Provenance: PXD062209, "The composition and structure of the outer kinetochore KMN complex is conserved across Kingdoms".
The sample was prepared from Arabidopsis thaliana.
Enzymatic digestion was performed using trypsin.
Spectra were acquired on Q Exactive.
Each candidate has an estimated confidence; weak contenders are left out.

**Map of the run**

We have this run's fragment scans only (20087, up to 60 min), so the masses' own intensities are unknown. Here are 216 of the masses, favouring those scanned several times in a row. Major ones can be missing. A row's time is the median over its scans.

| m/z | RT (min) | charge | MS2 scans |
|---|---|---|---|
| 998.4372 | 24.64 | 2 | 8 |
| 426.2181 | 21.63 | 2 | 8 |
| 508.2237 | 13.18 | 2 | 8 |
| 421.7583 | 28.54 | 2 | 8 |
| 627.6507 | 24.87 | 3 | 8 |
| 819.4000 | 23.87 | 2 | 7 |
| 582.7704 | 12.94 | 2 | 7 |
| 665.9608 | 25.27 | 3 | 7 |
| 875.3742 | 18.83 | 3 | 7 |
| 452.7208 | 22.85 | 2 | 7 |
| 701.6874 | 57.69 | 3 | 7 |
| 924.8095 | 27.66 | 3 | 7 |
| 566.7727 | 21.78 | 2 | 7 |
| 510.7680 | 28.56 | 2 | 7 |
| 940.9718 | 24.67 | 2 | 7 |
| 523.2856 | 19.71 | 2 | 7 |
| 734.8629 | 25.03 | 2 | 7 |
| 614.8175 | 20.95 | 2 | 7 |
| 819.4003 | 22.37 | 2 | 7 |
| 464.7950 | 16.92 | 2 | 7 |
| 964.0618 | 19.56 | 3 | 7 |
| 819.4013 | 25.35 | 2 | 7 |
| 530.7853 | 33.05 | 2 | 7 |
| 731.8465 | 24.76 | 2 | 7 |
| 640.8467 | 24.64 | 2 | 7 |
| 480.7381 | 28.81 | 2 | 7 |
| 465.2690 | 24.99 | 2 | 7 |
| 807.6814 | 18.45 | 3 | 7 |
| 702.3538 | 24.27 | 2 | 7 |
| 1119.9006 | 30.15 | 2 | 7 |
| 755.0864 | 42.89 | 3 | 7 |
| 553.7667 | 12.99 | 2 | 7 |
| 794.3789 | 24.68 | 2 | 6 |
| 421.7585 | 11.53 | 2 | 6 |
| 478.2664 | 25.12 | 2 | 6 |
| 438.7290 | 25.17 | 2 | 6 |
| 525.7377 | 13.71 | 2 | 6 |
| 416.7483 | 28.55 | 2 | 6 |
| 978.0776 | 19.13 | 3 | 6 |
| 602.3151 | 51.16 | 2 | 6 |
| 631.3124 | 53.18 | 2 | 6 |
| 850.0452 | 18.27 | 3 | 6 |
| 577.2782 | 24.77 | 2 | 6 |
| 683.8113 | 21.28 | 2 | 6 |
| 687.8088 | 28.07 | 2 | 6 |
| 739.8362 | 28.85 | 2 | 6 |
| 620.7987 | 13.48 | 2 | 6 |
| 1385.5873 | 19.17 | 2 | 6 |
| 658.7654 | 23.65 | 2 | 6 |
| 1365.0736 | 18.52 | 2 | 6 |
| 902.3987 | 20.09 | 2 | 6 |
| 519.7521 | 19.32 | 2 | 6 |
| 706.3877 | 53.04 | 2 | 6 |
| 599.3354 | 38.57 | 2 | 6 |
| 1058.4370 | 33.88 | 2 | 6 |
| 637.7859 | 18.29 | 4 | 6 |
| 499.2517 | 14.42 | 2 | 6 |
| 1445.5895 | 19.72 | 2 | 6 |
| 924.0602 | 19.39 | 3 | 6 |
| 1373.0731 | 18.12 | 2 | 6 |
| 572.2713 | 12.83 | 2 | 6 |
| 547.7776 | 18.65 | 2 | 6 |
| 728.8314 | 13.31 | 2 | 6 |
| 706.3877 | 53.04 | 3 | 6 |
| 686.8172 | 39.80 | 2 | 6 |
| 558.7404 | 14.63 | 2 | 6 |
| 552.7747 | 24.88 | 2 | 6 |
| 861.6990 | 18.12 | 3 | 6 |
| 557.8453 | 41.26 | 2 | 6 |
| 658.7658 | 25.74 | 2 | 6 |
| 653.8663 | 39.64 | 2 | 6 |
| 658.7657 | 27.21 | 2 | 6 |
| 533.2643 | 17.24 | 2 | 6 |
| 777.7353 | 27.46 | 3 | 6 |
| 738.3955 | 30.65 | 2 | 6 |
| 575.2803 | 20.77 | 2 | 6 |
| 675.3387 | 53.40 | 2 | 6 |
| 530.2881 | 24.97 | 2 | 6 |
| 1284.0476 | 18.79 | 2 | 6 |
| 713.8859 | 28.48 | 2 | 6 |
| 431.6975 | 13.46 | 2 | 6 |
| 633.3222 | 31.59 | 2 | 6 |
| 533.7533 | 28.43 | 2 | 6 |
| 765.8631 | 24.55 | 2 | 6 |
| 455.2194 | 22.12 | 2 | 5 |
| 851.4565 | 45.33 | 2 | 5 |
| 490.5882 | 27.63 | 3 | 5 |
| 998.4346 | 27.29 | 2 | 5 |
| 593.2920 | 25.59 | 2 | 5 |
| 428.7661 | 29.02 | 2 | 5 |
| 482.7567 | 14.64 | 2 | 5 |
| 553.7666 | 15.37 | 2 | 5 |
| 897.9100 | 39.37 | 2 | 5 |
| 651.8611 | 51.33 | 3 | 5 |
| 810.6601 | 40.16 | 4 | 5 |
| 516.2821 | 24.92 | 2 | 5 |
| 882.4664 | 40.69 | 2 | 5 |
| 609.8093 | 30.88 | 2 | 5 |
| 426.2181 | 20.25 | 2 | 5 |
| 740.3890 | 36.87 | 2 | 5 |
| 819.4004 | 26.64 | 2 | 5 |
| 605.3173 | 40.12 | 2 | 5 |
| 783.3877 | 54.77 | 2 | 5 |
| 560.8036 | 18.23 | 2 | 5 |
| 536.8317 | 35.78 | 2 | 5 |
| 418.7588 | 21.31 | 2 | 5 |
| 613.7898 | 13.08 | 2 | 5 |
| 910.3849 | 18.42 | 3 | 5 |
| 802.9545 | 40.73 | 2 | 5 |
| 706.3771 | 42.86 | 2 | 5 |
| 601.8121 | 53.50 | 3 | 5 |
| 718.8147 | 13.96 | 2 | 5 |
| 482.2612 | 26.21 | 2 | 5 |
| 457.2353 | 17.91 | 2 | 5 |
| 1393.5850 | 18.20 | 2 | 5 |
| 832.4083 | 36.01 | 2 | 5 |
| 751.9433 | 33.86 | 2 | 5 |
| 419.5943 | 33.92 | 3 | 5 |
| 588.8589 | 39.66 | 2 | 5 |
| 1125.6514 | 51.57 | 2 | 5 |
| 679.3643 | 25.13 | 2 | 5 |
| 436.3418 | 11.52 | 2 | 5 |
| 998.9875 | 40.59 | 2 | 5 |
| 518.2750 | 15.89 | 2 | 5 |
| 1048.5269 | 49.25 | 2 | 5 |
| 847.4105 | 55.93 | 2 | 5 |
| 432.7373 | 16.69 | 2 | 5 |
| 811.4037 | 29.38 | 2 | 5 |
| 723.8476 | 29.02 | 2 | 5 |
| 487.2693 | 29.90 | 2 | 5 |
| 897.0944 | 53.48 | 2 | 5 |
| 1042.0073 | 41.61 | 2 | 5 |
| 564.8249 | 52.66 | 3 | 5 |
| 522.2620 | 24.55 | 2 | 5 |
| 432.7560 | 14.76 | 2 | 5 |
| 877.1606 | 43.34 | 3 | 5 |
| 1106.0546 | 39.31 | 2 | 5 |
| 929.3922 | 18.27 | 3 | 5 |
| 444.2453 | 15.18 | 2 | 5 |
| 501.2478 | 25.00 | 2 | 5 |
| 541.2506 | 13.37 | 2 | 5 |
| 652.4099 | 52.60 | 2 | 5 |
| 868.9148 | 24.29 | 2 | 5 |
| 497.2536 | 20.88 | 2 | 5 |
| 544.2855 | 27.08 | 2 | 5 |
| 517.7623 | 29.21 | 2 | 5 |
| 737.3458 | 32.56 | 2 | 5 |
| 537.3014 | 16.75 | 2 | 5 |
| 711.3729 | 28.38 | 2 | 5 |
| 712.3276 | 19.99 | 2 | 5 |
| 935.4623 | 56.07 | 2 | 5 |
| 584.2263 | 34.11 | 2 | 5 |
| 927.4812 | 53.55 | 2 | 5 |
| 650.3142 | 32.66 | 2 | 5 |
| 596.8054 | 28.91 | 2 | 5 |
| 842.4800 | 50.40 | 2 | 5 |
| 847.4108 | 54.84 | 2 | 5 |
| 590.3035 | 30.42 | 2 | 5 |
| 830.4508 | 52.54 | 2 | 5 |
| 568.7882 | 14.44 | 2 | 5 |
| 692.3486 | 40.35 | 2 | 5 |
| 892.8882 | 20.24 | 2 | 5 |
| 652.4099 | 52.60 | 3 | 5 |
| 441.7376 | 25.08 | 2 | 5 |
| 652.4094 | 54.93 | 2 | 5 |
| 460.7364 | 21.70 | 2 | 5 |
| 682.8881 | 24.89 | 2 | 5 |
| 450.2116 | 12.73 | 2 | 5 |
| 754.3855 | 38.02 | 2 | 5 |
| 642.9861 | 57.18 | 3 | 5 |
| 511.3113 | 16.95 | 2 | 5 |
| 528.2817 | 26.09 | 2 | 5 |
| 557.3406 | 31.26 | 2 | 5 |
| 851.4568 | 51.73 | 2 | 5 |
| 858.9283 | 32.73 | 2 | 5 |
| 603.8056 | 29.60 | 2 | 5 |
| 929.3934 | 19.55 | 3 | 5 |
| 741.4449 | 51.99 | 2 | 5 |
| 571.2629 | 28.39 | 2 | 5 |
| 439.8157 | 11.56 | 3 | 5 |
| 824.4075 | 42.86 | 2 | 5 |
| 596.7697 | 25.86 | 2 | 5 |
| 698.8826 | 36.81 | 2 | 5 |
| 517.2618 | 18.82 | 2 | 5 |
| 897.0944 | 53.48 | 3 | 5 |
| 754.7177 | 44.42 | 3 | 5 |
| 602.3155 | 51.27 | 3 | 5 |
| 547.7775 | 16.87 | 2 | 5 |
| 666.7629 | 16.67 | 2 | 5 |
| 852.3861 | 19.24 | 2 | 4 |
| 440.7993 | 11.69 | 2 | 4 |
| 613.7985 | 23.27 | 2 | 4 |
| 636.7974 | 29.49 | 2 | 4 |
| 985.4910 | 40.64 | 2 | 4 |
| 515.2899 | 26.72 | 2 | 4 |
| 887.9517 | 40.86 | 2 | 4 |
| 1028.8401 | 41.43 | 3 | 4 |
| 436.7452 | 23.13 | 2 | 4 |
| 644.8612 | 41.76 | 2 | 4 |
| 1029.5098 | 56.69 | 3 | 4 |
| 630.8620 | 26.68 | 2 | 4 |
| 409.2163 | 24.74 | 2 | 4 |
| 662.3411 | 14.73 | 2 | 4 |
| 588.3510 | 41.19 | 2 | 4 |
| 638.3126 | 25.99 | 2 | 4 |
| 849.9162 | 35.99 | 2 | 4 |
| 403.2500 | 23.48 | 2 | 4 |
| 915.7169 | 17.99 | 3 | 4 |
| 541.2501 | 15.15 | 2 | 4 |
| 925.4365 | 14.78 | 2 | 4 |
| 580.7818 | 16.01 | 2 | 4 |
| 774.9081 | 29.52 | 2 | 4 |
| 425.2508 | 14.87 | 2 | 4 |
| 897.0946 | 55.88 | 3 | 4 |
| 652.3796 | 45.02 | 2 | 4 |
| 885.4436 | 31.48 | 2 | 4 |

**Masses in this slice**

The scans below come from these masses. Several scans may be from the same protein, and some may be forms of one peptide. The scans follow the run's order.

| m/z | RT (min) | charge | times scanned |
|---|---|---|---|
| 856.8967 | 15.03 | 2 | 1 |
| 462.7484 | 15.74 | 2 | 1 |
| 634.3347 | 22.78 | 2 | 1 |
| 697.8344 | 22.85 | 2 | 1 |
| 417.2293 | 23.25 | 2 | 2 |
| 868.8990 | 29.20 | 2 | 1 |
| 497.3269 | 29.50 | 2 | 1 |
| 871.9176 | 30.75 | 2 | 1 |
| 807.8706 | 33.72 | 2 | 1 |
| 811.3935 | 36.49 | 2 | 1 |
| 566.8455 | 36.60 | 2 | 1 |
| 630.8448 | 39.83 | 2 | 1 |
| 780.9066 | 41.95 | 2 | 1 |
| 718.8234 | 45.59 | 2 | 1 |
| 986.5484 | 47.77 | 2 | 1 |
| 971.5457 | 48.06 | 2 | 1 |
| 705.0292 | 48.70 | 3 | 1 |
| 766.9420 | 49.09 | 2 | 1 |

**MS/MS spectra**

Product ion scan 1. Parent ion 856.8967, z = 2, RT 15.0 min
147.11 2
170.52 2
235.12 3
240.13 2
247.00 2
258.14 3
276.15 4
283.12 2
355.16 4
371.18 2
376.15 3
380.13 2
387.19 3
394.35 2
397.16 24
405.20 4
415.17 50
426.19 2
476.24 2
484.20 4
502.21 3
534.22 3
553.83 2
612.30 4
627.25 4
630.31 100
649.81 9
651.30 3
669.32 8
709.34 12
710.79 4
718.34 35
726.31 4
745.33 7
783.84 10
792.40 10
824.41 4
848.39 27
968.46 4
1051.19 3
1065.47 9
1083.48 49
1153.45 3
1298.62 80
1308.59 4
Fragment ions: 147.11 -> y1, 276.15 -> y2, 405.20 -> y3, 476.24 -> y4, 630.31 -> y6, 745.33 -> y7, 1298.62 -> y12, 649.81 -> y12^2, 718.34 -> y13^2, 415.17 -> b3, 627.25 -> b5, 726.31 -> b6, 968.46 -> b8, 1083.48 -> b9, 1308.59 -> b12, 783.84 -> b14^2, 258.14 -> y2-H2O, 387.19 -> y3-H2O, 612.30 -> y6-H2O, 709.34 -> y13-H2O^2, 397.16 -> b3-H2O, 1065.47 -> b9-H2O, 848.39 -> precursor-NH3^2, 235.12 -> internal HP, 355.16 -> internal PGAE, 669.32 -> internal PDVNKD
Peptide call: NYHPDVNKDPGAEEK - 0.99
Protein: Chaperone protein dnaJ A6, chloroplastic (DJA6, Q9SJZ7)

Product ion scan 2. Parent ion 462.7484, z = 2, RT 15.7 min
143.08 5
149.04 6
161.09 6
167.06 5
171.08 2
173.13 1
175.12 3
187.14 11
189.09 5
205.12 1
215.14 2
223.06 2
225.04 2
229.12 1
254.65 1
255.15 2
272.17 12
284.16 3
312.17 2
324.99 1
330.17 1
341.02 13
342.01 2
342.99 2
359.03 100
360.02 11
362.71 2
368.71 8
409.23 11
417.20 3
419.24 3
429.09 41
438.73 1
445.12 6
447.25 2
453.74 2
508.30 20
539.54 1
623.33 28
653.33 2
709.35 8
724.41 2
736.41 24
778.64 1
Fragment ions: 175.12 -> y1, 272.17 -> y2, 409.23 -> y3, 508.30 -> y4, 254.65 -> y4^2, 623.33 -> y5, 312.17 -> y5^2, 736.41 -> y6, 368.71 -> y6^2, 419.24 -> y7^2, 189.09 -> b2, 417.20 -> b4, 653.33 -> b6, 255.15 -> y2-NH3, 171.08 -> b2-H2O, 284.16 -> b3-H2O, 161.09 -> a2, 453.74 -> precursor-H2O^2, 330.17 -> internal TLD
Peptide call: STLDVHPR - 0.99
Protein: Outer envelope pore protein 37, chloroplastic (OEP37, O80565)

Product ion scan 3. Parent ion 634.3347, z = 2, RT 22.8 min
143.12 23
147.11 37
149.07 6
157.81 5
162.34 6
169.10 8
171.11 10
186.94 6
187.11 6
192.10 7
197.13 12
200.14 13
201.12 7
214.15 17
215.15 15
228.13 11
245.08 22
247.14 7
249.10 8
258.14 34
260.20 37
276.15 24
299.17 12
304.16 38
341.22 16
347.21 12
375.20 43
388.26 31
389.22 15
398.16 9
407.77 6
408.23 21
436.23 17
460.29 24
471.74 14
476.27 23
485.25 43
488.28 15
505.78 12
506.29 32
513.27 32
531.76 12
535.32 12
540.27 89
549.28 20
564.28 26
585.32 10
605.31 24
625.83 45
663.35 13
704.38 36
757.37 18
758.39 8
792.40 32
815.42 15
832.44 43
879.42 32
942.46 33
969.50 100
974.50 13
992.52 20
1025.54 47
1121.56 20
Fragment ions: 147.11 -> y1, 276.15 -> y2, 476.27 -> y4, 605.31 -> y5, 704.38 -> y6, 832.44 -> y7, 969.50 -> y8, 485.25 -> y8^2, 549.28 -> y9^2, 171.11 -> b2, 299.17 -> b3, 436.23 -> b4, 564.28 -> b5, 663.35 -> b6, 792.40 -> b7, 879.42 -> b8, 992.52 -> b9, 1121.56 -> b10, 258.14 -> y2-H2O, 815.42 -> y7-NH3, 540.27 -> y9-H2O^2, 974.50 -> b9-H2O, 143.12 -> a2, 408.23 -> a4, 625.83 -> precursor-NH3^2, 200.14 -> internal QV-CO, 201.12 -> internal SL, 228.13 -> internal QV
Peptide call: GLQHQVESLEK - 0.99
Protein: hypothetical protein (AXX17_At2g40610, A0A178VYF7)

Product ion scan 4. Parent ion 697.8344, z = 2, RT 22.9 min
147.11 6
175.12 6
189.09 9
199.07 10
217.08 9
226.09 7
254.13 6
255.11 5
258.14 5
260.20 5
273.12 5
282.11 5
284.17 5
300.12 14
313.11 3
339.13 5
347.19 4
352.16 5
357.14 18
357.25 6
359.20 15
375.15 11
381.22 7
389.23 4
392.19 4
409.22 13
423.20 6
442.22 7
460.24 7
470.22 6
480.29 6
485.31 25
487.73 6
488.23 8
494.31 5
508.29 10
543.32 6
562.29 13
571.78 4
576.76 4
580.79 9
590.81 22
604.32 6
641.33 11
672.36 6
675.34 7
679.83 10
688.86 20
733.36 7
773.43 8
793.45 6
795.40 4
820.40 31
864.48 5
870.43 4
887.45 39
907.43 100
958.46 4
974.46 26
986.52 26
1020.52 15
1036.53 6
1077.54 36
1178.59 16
Fragment ions: 147.11 -> y1, 260.20 -> y2, 389.23 -> y3, 604.32 -> y5, 733.36 -> y6, 820.40 -> y7, 907.43 -> y8, 1020.52 -> y9, 1077.54 -> y10, 1178.59 -> y11, 217.08 -> b2, 375.15 -> b4, 488.23 -> b5, 580.79 -> y11-H2O^2, 199.07 -> b2-H2O, 300.12 -> b3-H2O, 357.14 -> b4-H2O, 470.22 -> b5-H2O, 189.09 -> a2, 460.24 -> a5, 258.14 -> internal GLS
Peptide call: DTTGLSSENTELK - 0.99
Protein: bZIP transcription factor 18 (BZIP18, O22873)
Probable second peptide in the scan: LTGHVNTEALPSR (2+, m/z 697.87): 175.12 -> y1, 359.20 -> y3, 409.22 -> b4, 508.29 -> b5, 543.32 -> y5, 887.45 -> y8, 986.52 -> y9

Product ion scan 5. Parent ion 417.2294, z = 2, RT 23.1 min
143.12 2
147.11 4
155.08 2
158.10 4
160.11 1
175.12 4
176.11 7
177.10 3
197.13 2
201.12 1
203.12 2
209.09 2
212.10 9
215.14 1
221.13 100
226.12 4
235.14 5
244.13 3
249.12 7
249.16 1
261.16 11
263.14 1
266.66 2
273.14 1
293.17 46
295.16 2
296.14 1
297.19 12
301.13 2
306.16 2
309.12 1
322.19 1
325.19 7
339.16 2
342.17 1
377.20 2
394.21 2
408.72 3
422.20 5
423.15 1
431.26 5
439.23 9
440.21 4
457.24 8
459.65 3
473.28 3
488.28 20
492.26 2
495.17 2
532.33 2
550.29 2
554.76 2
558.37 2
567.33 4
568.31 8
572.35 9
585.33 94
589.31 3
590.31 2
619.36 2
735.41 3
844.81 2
Fragment ions: 147.11 -> y1, 261.16 -> y2, 431.26 -> y4, 488.28 -> y5, 585.33 -> y6, 293.17 -> y6^2, 249.12 -> b2, 244.13 -> y2-NH3, 568.31 -> y6-NH3, 221.13 -> a2, 408.72 -> precursor-NH3^2, 155.08 -> internal PG, 212.10 -> internal PGG, 325.19 -> internal PGGL, 342.17 -> internal GGLN, 439.23 -> internal PGGLN
Peptide call: TFPGGLNK - 0.98
Protein: ATP-dependent RNA helicase (C24_LOCUS5143, A0A5S9WRL9) (or a close relative)

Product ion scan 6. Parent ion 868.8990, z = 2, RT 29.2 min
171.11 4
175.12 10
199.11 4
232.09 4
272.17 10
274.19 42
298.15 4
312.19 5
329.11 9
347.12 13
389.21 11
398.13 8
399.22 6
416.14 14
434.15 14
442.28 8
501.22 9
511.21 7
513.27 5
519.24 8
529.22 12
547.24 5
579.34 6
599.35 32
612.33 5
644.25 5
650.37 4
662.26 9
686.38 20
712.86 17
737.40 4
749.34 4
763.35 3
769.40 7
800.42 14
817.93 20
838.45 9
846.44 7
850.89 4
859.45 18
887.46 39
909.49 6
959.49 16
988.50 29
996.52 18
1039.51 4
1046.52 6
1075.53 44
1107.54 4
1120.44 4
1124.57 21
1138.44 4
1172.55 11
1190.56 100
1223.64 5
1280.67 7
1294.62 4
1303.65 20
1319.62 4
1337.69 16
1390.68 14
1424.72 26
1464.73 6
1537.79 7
Fragment ions: 175.12 -> y1, 274.19 -> y2, 389.21 -> y3, 599.35 -> y5, 686.38 -> y6, 800.42 -> y7, 887.46 -> y8, 988.50 -> y9, 1075.53 -> y10, 1190.56 -> y11, 1303.65 -> y12, 1390.68 -> y13, 232.09 -> b3, 347.12 -> b4, 434.15 -> b5, 547.24 -> b6, 662.26 -> b7, 1138.44 -> b12, 1172.55 -> y11-H2O, 329.11 -> b4-H2O, 416.14 -> b5-H2O, 529.22 -> b6-H2O, 644.25 -> b7-H2O, 1120.44 -> b12-H2O, 519.24 -> a6
Peptide call: SGSDSIDSTSNSPIDVR - 0.99
Protein: ATP-dependent RNA helicase (C24_LOCUS5143, A0A5S9WRL9)

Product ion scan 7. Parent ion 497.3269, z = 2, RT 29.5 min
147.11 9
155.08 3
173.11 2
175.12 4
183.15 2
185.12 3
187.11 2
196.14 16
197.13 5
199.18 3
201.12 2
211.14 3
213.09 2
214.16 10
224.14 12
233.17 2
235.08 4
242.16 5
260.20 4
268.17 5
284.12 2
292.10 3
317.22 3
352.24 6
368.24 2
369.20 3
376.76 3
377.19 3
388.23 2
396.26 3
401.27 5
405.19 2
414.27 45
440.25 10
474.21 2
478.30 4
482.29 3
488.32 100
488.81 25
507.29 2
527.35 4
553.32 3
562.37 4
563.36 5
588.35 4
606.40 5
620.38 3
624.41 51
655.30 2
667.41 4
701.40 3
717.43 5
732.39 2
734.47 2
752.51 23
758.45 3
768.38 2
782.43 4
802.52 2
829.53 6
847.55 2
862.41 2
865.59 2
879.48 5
Fragment ions: 147.11 -> y1, 260.20 -> y2, 317.22 -> y3, 414.27 -> y4, 527.35 -> y5, 624.41 -> y6, 752.51 -> y7, 376.76 -> y7^2, 865.59 -> y8, 847.55 -> b8, 396.26 -> y4-H2O, 368.24 -> y7-NH3^2, 224.14 -> b2-H2O, 352.24 -> b3-H2O, 562.37 -> b5-H2O, 563.36 -> b5-NH3, 717.43 -> b7-NH3, 829.53 -> b8-H2O, 214.16 -> a2, 488.32 -> precursor-H2O^2, 488.81 -> precursor-NH3^2, 155.08 -> internal PG, 183.15 -> internal PL-CO, 211.14 -> internal PL, 268.17 -> internal LPG, 478.30 -> internal PLPGL
Peptide call: QLKPLPGLK - 0.99
Protein: Signal recognition particle subunit SRP72 (At1g67680, Q9FXD4)

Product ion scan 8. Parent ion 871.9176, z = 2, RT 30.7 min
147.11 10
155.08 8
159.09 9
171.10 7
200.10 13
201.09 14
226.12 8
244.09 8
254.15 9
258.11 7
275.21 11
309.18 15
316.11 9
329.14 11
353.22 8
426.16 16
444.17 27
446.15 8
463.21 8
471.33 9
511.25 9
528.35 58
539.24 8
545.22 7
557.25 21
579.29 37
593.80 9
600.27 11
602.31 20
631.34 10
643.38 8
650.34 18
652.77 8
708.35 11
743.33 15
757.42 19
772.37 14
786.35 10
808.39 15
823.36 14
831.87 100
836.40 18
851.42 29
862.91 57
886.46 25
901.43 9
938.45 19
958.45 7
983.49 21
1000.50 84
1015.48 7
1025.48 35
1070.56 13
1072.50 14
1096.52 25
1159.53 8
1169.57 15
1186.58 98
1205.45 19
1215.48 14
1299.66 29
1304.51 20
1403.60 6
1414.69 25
Fragment ions: 147.11 -> y1, 275.21 -> y2, 471.33 -> y4, 528.35 -> y5, 643.38 -> y6, 757.42 -> y7, 886.46 -> y8, 1000.50 -> y9, 1186.58 -> y10, 593.80 -> y10^2, 1299.66 -> y11, 650.34 -> y11^2, 1414.69 -> y12, 772.37 -> y13^2, 836.40 -> y15^2, 200.10 -> b3, 329.14 -> b4, 444.17 -> b5, 557.25 -> b6, 743.33 -> b7, 1215.48 -> b11, 1169.57 -> y10-NH3, 426.16 -> b5-H2O, 539.24 -> b6-H2O, 862.91 -> precursor-H2O^2, 155.08 -> internal GP, 201.09 -> internal AE, 244.09 -> internal NE, 254.15 -> internal GPV, 258.11 -> internal GAE, 316.11 -> internal AED, 159.09 -> immonium W
Peptide call: AGAEDLWNENDGPVKK - 0.99
Protein: ATP-dependent RNA helicase (C24_LOCUS5143, A0A5S9WRL9)

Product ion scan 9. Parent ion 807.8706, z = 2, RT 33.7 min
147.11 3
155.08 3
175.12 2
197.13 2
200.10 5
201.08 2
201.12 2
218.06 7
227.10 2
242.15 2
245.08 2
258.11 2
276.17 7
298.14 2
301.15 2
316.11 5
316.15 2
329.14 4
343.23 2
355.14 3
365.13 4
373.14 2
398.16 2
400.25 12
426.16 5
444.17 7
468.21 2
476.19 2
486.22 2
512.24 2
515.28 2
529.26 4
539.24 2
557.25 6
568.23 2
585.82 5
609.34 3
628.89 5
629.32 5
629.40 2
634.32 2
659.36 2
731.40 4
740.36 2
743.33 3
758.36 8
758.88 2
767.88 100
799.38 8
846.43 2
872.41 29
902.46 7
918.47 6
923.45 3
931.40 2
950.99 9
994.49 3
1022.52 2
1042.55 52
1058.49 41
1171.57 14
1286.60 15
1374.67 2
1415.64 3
Relative to scan 8, this peptide measures about 128.09 Da lighter. Shared peaks include that scan's b3, b4, b5, b6, b7 and y1. Shifted by that mass: scan 8's y4 to 343.23 (y3 here), y5 to 400.25 (y4 here), y6 to 515.28 (y5 here), y7 to 629.32 (y6 here), y8 to 758.36 (y7 here).
Fragment ions: 147.11 -> y1, 343.23 -> y3, 400.25 -> y4, 515.28 -> y5, 629.32 -> y6, 758.36 -> y7, 872.41 -> y8, 1058.49 -> y9, 1171.57 -> y10, 1286.60 -> y11, 1415.64 -> y12, 200.10 -> b3, 329.14 -> b4, 444.17 -> b5, 557.25 -> b6, 743.33 -> b7, 426.16 -> b5-H2O, 539.24 -> b6-H2O, 301.15 -> a4, 529.26 -> a6, 258.11 -> internal GAE, 316.11 -> internal AED, 373.14 -> internal GAED
Peptide call: AGAEDLWNENDGPVK - 0.99
Protein: ATP-dependent RNA helicase (C24_LOCUS5143, A0A5S9WRL9)

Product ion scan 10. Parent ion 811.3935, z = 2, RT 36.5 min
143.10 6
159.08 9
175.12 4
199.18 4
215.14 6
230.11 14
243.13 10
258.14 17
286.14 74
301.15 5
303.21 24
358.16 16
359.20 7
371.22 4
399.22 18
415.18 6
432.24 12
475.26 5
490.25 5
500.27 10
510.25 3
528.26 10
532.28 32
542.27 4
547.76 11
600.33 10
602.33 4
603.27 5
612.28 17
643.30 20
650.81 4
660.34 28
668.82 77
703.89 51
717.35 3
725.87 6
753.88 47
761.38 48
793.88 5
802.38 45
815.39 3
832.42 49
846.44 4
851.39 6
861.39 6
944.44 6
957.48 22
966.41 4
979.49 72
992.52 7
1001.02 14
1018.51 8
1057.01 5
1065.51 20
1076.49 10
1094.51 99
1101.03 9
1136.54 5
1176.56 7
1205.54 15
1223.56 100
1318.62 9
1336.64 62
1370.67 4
Fragment ions: 303.21 -> y2, 475.26 -> y4, 532.28 -> y5, 660.34 -> y6, 761.38 -> y7, 832.42 -> y8, 979.49 -> y9, 490.25 -> y9^2, 1094.51 -> y10, 547.76 -> y10^2, 1223.56 -> y11, 612.28 -> y11^2, 1336.64 -> y12, 668.82 -> y12^2, 753.88 -> y14^2, 286.14 -> b3, 399.22 -> b4, 528.26 -> b5, 643.30 -> b6, 861.39 -> b8, 815.39 -> y8-NH3, 1076.49 -> y10-H2O, 1205.54 -> y11-H2O, 603.27 -> y11-H2O^2, 1318.62 -> y12-H2O, 510.25 -> b5-H2O, 944.44 -> b9-H2O, 258.14 -> a3, 500.27 -> a5, 802.38 -> precursor-H2O^2, 215.14 -> internal LE-CO, 230.11 -> internal TQ, 243.13 -> internal LE, 301.15 -> internal ATQ, 358.16 -> internal LED
Peptide call: DGILEDFATQGGDRK - 0.99
Protein: Tubulin gamma-1 chain (TUBG1, P38557) (or a close relative)

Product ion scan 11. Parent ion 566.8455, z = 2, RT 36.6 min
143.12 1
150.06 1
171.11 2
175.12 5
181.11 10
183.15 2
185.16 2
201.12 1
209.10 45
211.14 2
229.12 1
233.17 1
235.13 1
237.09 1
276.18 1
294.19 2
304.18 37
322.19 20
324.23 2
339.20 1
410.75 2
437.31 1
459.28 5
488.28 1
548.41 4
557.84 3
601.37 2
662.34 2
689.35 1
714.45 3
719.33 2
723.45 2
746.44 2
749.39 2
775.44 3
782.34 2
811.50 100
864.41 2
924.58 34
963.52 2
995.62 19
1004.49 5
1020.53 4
Fragment ions: 175.12 -> y1, 488.28 -> y4, 601.37 -> y5, 714.45 -> y6, 811.50 -> y7, 924.58 -> y8, 995.62 -> y9, 209.10 -> b2, 322.19 -> b3, 304.18 -> b3-H2O, 181.11 -> a2, 557.84 -> precursor-H2O^2, 183.15 -> internal IP-CO, 211.14 -> internal IP, 324.23 -> internal IPI, 437.31 -> internal IPIL
Peptide call: HAIPILLAER - 0.99
Protein: DEAD-box ATP-dependent RNA helicase 11 (RH11, Q8LA13)

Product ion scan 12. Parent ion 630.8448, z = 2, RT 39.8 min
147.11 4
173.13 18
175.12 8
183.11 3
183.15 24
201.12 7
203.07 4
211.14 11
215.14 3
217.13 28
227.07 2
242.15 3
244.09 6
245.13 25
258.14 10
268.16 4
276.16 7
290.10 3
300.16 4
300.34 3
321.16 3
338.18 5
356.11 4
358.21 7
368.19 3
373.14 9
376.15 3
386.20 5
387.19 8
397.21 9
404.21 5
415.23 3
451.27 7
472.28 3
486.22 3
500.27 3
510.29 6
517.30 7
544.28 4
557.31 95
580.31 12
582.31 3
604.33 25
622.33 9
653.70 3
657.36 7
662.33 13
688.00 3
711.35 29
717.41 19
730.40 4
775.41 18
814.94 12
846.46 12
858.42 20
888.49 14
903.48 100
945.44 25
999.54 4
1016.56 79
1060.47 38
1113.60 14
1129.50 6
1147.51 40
Fragment ions: 147.11 -> y1, 276.16 -> y2, 404.21 -> y3, 517.30 -> y4, 604.33 -> y5, 717.41 -> y6, 846.46 -> y7, 903.48 -> y8, 1016.56 -> y9, 1113.60 -> y10, 557.31 -> y10^2, 245.13 -> b2, 358.21 -> b3, 415.23 -> b4, 544.28 -> b5, 657.36 -> b6, 386.20 -> y3-H2O, 387.19 -> y3-NH3, 500.27 -> y4-NH3, 999.54 -> y9-NH3, 217.13 -> a2, 622.33 -> precursor-NH3^2, 183.15 -> internal PL-CO, 211.14 -> internal PL, 242.15 -> internal LQ, 268.16 -> internal PLG, 300.16 -> internal LGE, 397.21 -> internal PLGE, 510.29 -> internal PLGEI
Peptide call: FPLGEISLQEK - 0.99
Protein: Outer envelope pore protein 37, chloroplastic (OEP37, O80565)
Probable second peptide in the scan: LSDSFMELYR (2+, m/z 630.80): 175.12 -> y1, 201.12 -> b2, 338.18 -> y2, 451.27 -> y3, 580.31 -> y4, 711.35 -> y5, 858.42 -> y6, 945.44 -> y7, 1060.47 -> y8, 1147.51 -> y9

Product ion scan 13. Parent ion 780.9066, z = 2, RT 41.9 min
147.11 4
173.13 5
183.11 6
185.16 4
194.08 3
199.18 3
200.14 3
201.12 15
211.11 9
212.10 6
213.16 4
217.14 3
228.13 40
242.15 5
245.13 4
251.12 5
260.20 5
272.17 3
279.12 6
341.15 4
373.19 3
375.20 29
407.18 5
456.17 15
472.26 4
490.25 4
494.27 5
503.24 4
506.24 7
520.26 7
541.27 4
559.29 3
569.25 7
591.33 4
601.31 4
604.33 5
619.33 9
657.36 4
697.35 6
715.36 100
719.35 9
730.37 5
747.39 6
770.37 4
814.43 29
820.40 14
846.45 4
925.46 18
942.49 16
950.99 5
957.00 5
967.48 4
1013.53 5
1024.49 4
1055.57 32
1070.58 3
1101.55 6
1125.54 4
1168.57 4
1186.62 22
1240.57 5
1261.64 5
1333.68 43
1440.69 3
Fragment ions: 147.11 -> y1, 260.20 -> y2, 490.25 -> y4, 715.36 -> y6, 814.43 -> y7, 942.49 -> y8, 1055.57 -> y9, 1186.62 -> y10, 1333.68 -> y11, 228.13 -> b2, 375.20 -> b3, 506.24 -> b4, 619.33 -> b5, 747.39 -> b6, 846.45 -> b7, 697.35 -> y6-H2O, 925.46 -> y8-NH3, 211.11 -> b2-NH3, 200.14 -> a2, 591.33 -> a5, 217.14 -> internal ML-CO, 242.15 -> internal LQ, 245.13 -> internal ML, 251.12 -> internal FM-CO, 279.12 -> internal FM, 341.15 -> internal PQD, 373.19 -> internal MLQ, 407.18 -> internal QFM, 456.17 -> internal PQDD, 472.26 -> internal MLQV, 520.26 -> internal QFML, 569.25 -> internal PQDDI
Peptide call: VQFMLQVPQDDIK - 0.99
Protein: Outer envelope pore protein 37, chloroplastic (OEP37, O80565)

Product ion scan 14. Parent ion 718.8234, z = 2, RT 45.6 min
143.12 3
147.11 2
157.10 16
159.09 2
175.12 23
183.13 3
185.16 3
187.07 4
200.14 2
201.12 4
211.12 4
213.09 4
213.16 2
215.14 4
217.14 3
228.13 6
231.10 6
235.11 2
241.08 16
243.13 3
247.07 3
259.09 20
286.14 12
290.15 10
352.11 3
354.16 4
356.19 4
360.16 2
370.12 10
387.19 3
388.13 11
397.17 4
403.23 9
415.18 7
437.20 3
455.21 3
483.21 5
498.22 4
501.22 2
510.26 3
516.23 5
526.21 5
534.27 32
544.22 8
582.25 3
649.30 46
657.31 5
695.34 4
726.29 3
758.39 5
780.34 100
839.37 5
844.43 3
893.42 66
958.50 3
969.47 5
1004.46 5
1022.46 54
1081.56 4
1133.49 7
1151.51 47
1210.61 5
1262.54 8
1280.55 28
Fragment ions: 175.12 -> y1, 290.15 -> y2, 403.23 -> y3, 534.27 -> y4, 649.30 -> y5, 780.34 -> y6, 893.42 -> y7, 1022.46 -> y8, 1151.51 -> y9, 1280.55 -> y10, 157.10 -> b2, 286.14 -> b3, 415.18 -> b4, 544.22 -> b5, 657.31 -> b6, 1262.54 -> b11, 1004.46 -> y8-H2O, 1133.49 -> y9-H2O, 397.17 -> b4-H2O, 526.21 -> b5-H2O, 387.19 -> a4, 516.23 -> a5, 215.14 -> internal EI-CO, 231.10 -> internal EE-CO, 241.08 -> internal EE-H2O, 243.13 -> internal EI, 247.07 -> internal MD, 259.09 -> internal EE, 360.16 -> internal IMD, 370.12 -> internal EEE-H2O, 388.13 -> internal EEE, 501.22 -> internal EEEI
Peptide call: GVEEEIMDMIDR - 0.99
Protein: Tubulin gamma-1 chain (TUBG1, P38557) (or a close relative)

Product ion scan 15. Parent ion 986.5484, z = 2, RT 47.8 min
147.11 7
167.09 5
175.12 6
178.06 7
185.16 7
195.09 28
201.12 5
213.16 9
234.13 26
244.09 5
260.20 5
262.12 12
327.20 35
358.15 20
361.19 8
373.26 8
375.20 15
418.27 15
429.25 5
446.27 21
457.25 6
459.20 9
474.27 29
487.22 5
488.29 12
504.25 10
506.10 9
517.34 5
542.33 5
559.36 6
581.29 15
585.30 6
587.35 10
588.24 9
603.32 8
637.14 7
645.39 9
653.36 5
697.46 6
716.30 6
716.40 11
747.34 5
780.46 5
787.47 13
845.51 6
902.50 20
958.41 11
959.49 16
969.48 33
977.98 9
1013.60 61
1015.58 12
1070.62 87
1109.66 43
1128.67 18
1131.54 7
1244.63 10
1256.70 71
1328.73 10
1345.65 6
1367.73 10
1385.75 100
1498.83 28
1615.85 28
Fragment ions: 147.11 -> y1, 418.27 -> y4, 517.34 -> y5, 645.39 -> y6, 845.51 -> y8, 1013.60 -> y10, 1070.62 -> y11, 1256.70 -> y12, 1385.75 -> y13, 1498.83 -> y14, 213.16 -> b2, 327.20 -> b3, 474.27 -> b4, 587.35 -> b5, 716.40 -> b6, 959.49 -> b8, 1367.73 -> y13-H2O, 457.25 -> b4-NH3, 185.16 -> a2, 446.27 -> a4, 559.36 -> a5, 201.12 -> internal SI, 262.12 -> internal NF, 361.19 -> internal VNF, 375.20 -> internal NFI, 504.25 -> internal NFIE
Peptide call: LVNFIEWGPASIQVALSK - 0.98
Protein: Tubulin gamma-1 chain (TUBG1, P38557)

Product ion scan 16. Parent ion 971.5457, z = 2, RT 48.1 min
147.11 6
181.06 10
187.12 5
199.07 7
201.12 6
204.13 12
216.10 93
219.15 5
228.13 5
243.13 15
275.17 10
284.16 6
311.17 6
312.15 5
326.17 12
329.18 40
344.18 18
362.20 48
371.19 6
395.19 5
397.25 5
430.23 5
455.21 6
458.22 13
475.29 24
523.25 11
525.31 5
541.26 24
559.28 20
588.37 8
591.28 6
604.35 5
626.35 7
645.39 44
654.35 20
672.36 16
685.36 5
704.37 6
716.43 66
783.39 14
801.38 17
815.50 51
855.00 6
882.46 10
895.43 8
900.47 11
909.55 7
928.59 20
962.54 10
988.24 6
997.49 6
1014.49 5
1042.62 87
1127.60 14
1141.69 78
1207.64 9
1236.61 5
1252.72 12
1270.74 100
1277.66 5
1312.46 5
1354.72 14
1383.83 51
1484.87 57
Fragment ions: 147.11 -> y1, 204.13 -> y2, 275.17 -> y3, 362.20 -> y4, 475.29 -> y5, 588.37 -> y6, 645.39 -> y7, 716.43 -> y8, 815.50 -> y9, 928.59 -> y10, 1042.62 -> y11, 1141.69 -> y12, 1270.74 -> y13, 1383.83 -> y14, 1484.87 -> y15, 216.10 -> b2, 329.18 -> b3, 458.22 -> b4, 559.28 -> b5, 672.36 -> b6, 900.47 -> b8, 1127.60 -> b10, 1354.72 -> b13, 1252.72 -> y13-H2O, 855.00 -> y17-H2O^2, 199.07 -> b2-NH3, 311.17 -> b3-H2O, 312.15 -> b3-NH3, 541.26 -> b5-H2O, 654.35 -> b6-H2O, 783.39 -> b7-H2O, 882.46 -> b8-H2O, 997.49 -> b9-NH3, 430.23 -> a4, 962.54 -> precursor-H2O^2, 201.12 -> internal IS, 228.13 -> internal NL, 243.13 -> internal IE, 326.17 -> internal IET-H2O, 344.18 -> internal IET, 371.19 -> internal QIE
Peptide call: SQIETLEVNLVAGLISAGK - 0.99
Protein: Signal recognition particle subunit SRP72 (At1g67680, Q9FXD4)

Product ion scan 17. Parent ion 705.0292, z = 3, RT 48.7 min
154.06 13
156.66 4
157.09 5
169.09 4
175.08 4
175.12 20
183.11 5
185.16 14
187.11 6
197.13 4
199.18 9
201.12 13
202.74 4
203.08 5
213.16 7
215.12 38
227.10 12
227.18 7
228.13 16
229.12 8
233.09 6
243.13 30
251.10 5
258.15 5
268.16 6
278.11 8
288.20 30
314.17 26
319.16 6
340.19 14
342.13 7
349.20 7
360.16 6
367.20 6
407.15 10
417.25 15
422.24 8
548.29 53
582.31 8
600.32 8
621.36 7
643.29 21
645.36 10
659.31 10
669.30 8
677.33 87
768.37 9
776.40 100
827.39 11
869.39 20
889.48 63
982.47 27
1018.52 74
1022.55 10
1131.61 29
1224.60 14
Fragment ions: 175.12 -> y1, 288.20 -> y2, 417.25 -> y3, 548.29 -> y4, 677.33 -> y5, 776.40 -> y6, 889.48 -> y7, 1018.52 -> y8, 1131.61 -> y9, 314.17 -> b3, 643.29 -> b6, 869.39 -> b8, 982.47 -> b9, 1224.60 -> b11, 659.31 -> y5-H2O, 187.11 -> a2, 185.16 -> internal LV-CO, 199.18 -> internal LL-CO, 201.12 -> internal VE-CO, 213.16 -> internal LV, 227.10 -> internal PE, 227.18 -> internal LL, 229.12 -> internal VE, 243.13 -> internal EL, 340.19 -> internal PEL, 342.13 -> internal DPE, 360.16 -> internal VEM, 582.31 -> internal PELLE
Peptide call: VDVVDDPELLELVEMELR - 0.99
Protein: Elongation factor Tu, mitochondrial (TUFA, Q9ZT91)

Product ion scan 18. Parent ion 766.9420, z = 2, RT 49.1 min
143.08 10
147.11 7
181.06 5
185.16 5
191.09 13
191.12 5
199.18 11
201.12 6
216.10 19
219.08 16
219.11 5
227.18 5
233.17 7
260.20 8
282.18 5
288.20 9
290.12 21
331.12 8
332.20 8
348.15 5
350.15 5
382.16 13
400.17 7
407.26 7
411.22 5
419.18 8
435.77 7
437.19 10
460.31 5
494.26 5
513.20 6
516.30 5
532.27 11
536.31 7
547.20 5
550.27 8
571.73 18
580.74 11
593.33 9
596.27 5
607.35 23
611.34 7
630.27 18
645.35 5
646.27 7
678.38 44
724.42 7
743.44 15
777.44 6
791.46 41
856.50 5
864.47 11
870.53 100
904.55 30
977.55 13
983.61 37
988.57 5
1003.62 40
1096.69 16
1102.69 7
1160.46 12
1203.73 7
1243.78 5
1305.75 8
Fragment ions: 147.11 -> y1, 260.20 -> y2, 460.31 -> y4, 870.53 -> y8, 435.77 -> y8^2, 983.61 -> y9, 1096.69 -> y10, 1243.78 -> y11, 219.08 -> b2, 290.12 -> b3, 437.19 -> b4, 550.27 -> b5, 419.18 -> b4-H2O, 532.27 -> b5-H2O, 645.35 -> b6-H2O, 191.09 -> a2, 282.18 -> internal LPA, 332.20 -> internal AFL, 350.15 -> internal MAF, 411.22 -> internal PAIE, 611.34 -> internal PAIETV
Peptide call: SMAFLLPAIETVLK - 0.99
Protein: ATP-dependent RNA helicase (C24_LOCUS5143, A0A5S9WRL9) (or a close relative)

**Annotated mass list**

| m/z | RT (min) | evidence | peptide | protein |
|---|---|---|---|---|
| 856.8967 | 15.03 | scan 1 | NYHPDVNKDPGAEEK | DJA6 |
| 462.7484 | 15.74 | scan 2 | STLDVHPR | OEP37 |
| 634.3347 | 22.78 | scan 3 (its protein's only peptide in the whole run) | GLQHQVESLEK | hypothetical protein (A0A178VYF7) (rests on one peptide) |
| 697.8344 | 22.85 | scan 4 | DTTGLSSENTELK | BZIP18 |
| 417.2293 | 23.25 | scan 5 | TFPGGLNK | ATP-dependent RNA helicase (A0A5S9WRL9) (or a close relative) |
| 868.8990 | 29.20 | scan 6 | SGSDSIDSTSNSPIDVR | ATP-dependent RNA helicase (A0A5S9WRL9) |
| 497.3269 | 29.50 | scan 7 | QLKPLPGLK | Signal recognition particle subunit SRP72 (Q9FXD4) |
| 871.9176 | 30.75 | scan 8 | AGAEDLWNENDGPVKK | ATP-dependent RNA helicase (A0A5S9WRL9) |
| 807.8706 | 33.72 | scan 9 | AGAEDLWNENDGPVK | ATP-dependent RNA helicase (A0A5S9WRL9) |
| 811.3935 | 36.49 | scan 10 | DGILEDFATQGGDRK | TUBG1 (or a close relative) |
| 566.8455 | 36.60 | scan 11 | HAIPILLAER | RH11 |
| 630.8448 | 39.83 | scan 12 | FPLGEISLQEK | OEP37 |
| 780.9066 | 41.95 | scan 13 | VQFMLQVPQDDIK | OEP37 |
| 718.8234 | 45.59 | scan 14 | GVEEEIMDMIDR | TUBG1 (or a close relative) |
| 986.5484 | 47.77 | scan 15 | LVNFIEWGPASIQVALSK | TUBG1 |
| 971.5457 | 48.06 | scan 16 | SQIETLEVNLVAGLISAGK | Signal recognition particle subunit SRP72 (Q9FXD4) |
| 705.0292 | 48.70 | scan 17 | VDVVDDPELLELVEMELR | TUFA |
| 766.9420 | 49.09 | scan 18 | SMAFLLPAIETVLK | ATP-dependent RNA helicase (A0A5S9WRL9) (or a close relative) |

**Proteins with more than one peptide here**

- Scans 2, 12 and 13: 3 peptides of Outer envelope pore protein 37, chloroplastic (OEP37, O80565). These scans cover residues 122-129, 175-185 and 317-329 of its 343 residues.
- Scans 5, 6, 8, 9 and 18: 5 peptides of ATP-dependent RNA helicase (C24_LOCUS5143, A0A5S9WRL9). These scans cover residues 32-39, 113-128, 135-151 and 379-392 of its 798 residues. 2 of the peptides could also come from a close relative.
- Scans 7 and 16: 2 peptides of Signal recognition particle subunit SRP72 (At1g67680, Q9FXD4). These scans cover residues 154-172 and 529-537 of its 664 residues.
- Scans 10, 14 and 15: 3 peptides of Tubulin gamma-1 chain (TUBG1, P38557). These scans cover residues 34-48, 113-124 and 347-364 of its 474 residues. 2 of the peptides could also come from a close relative.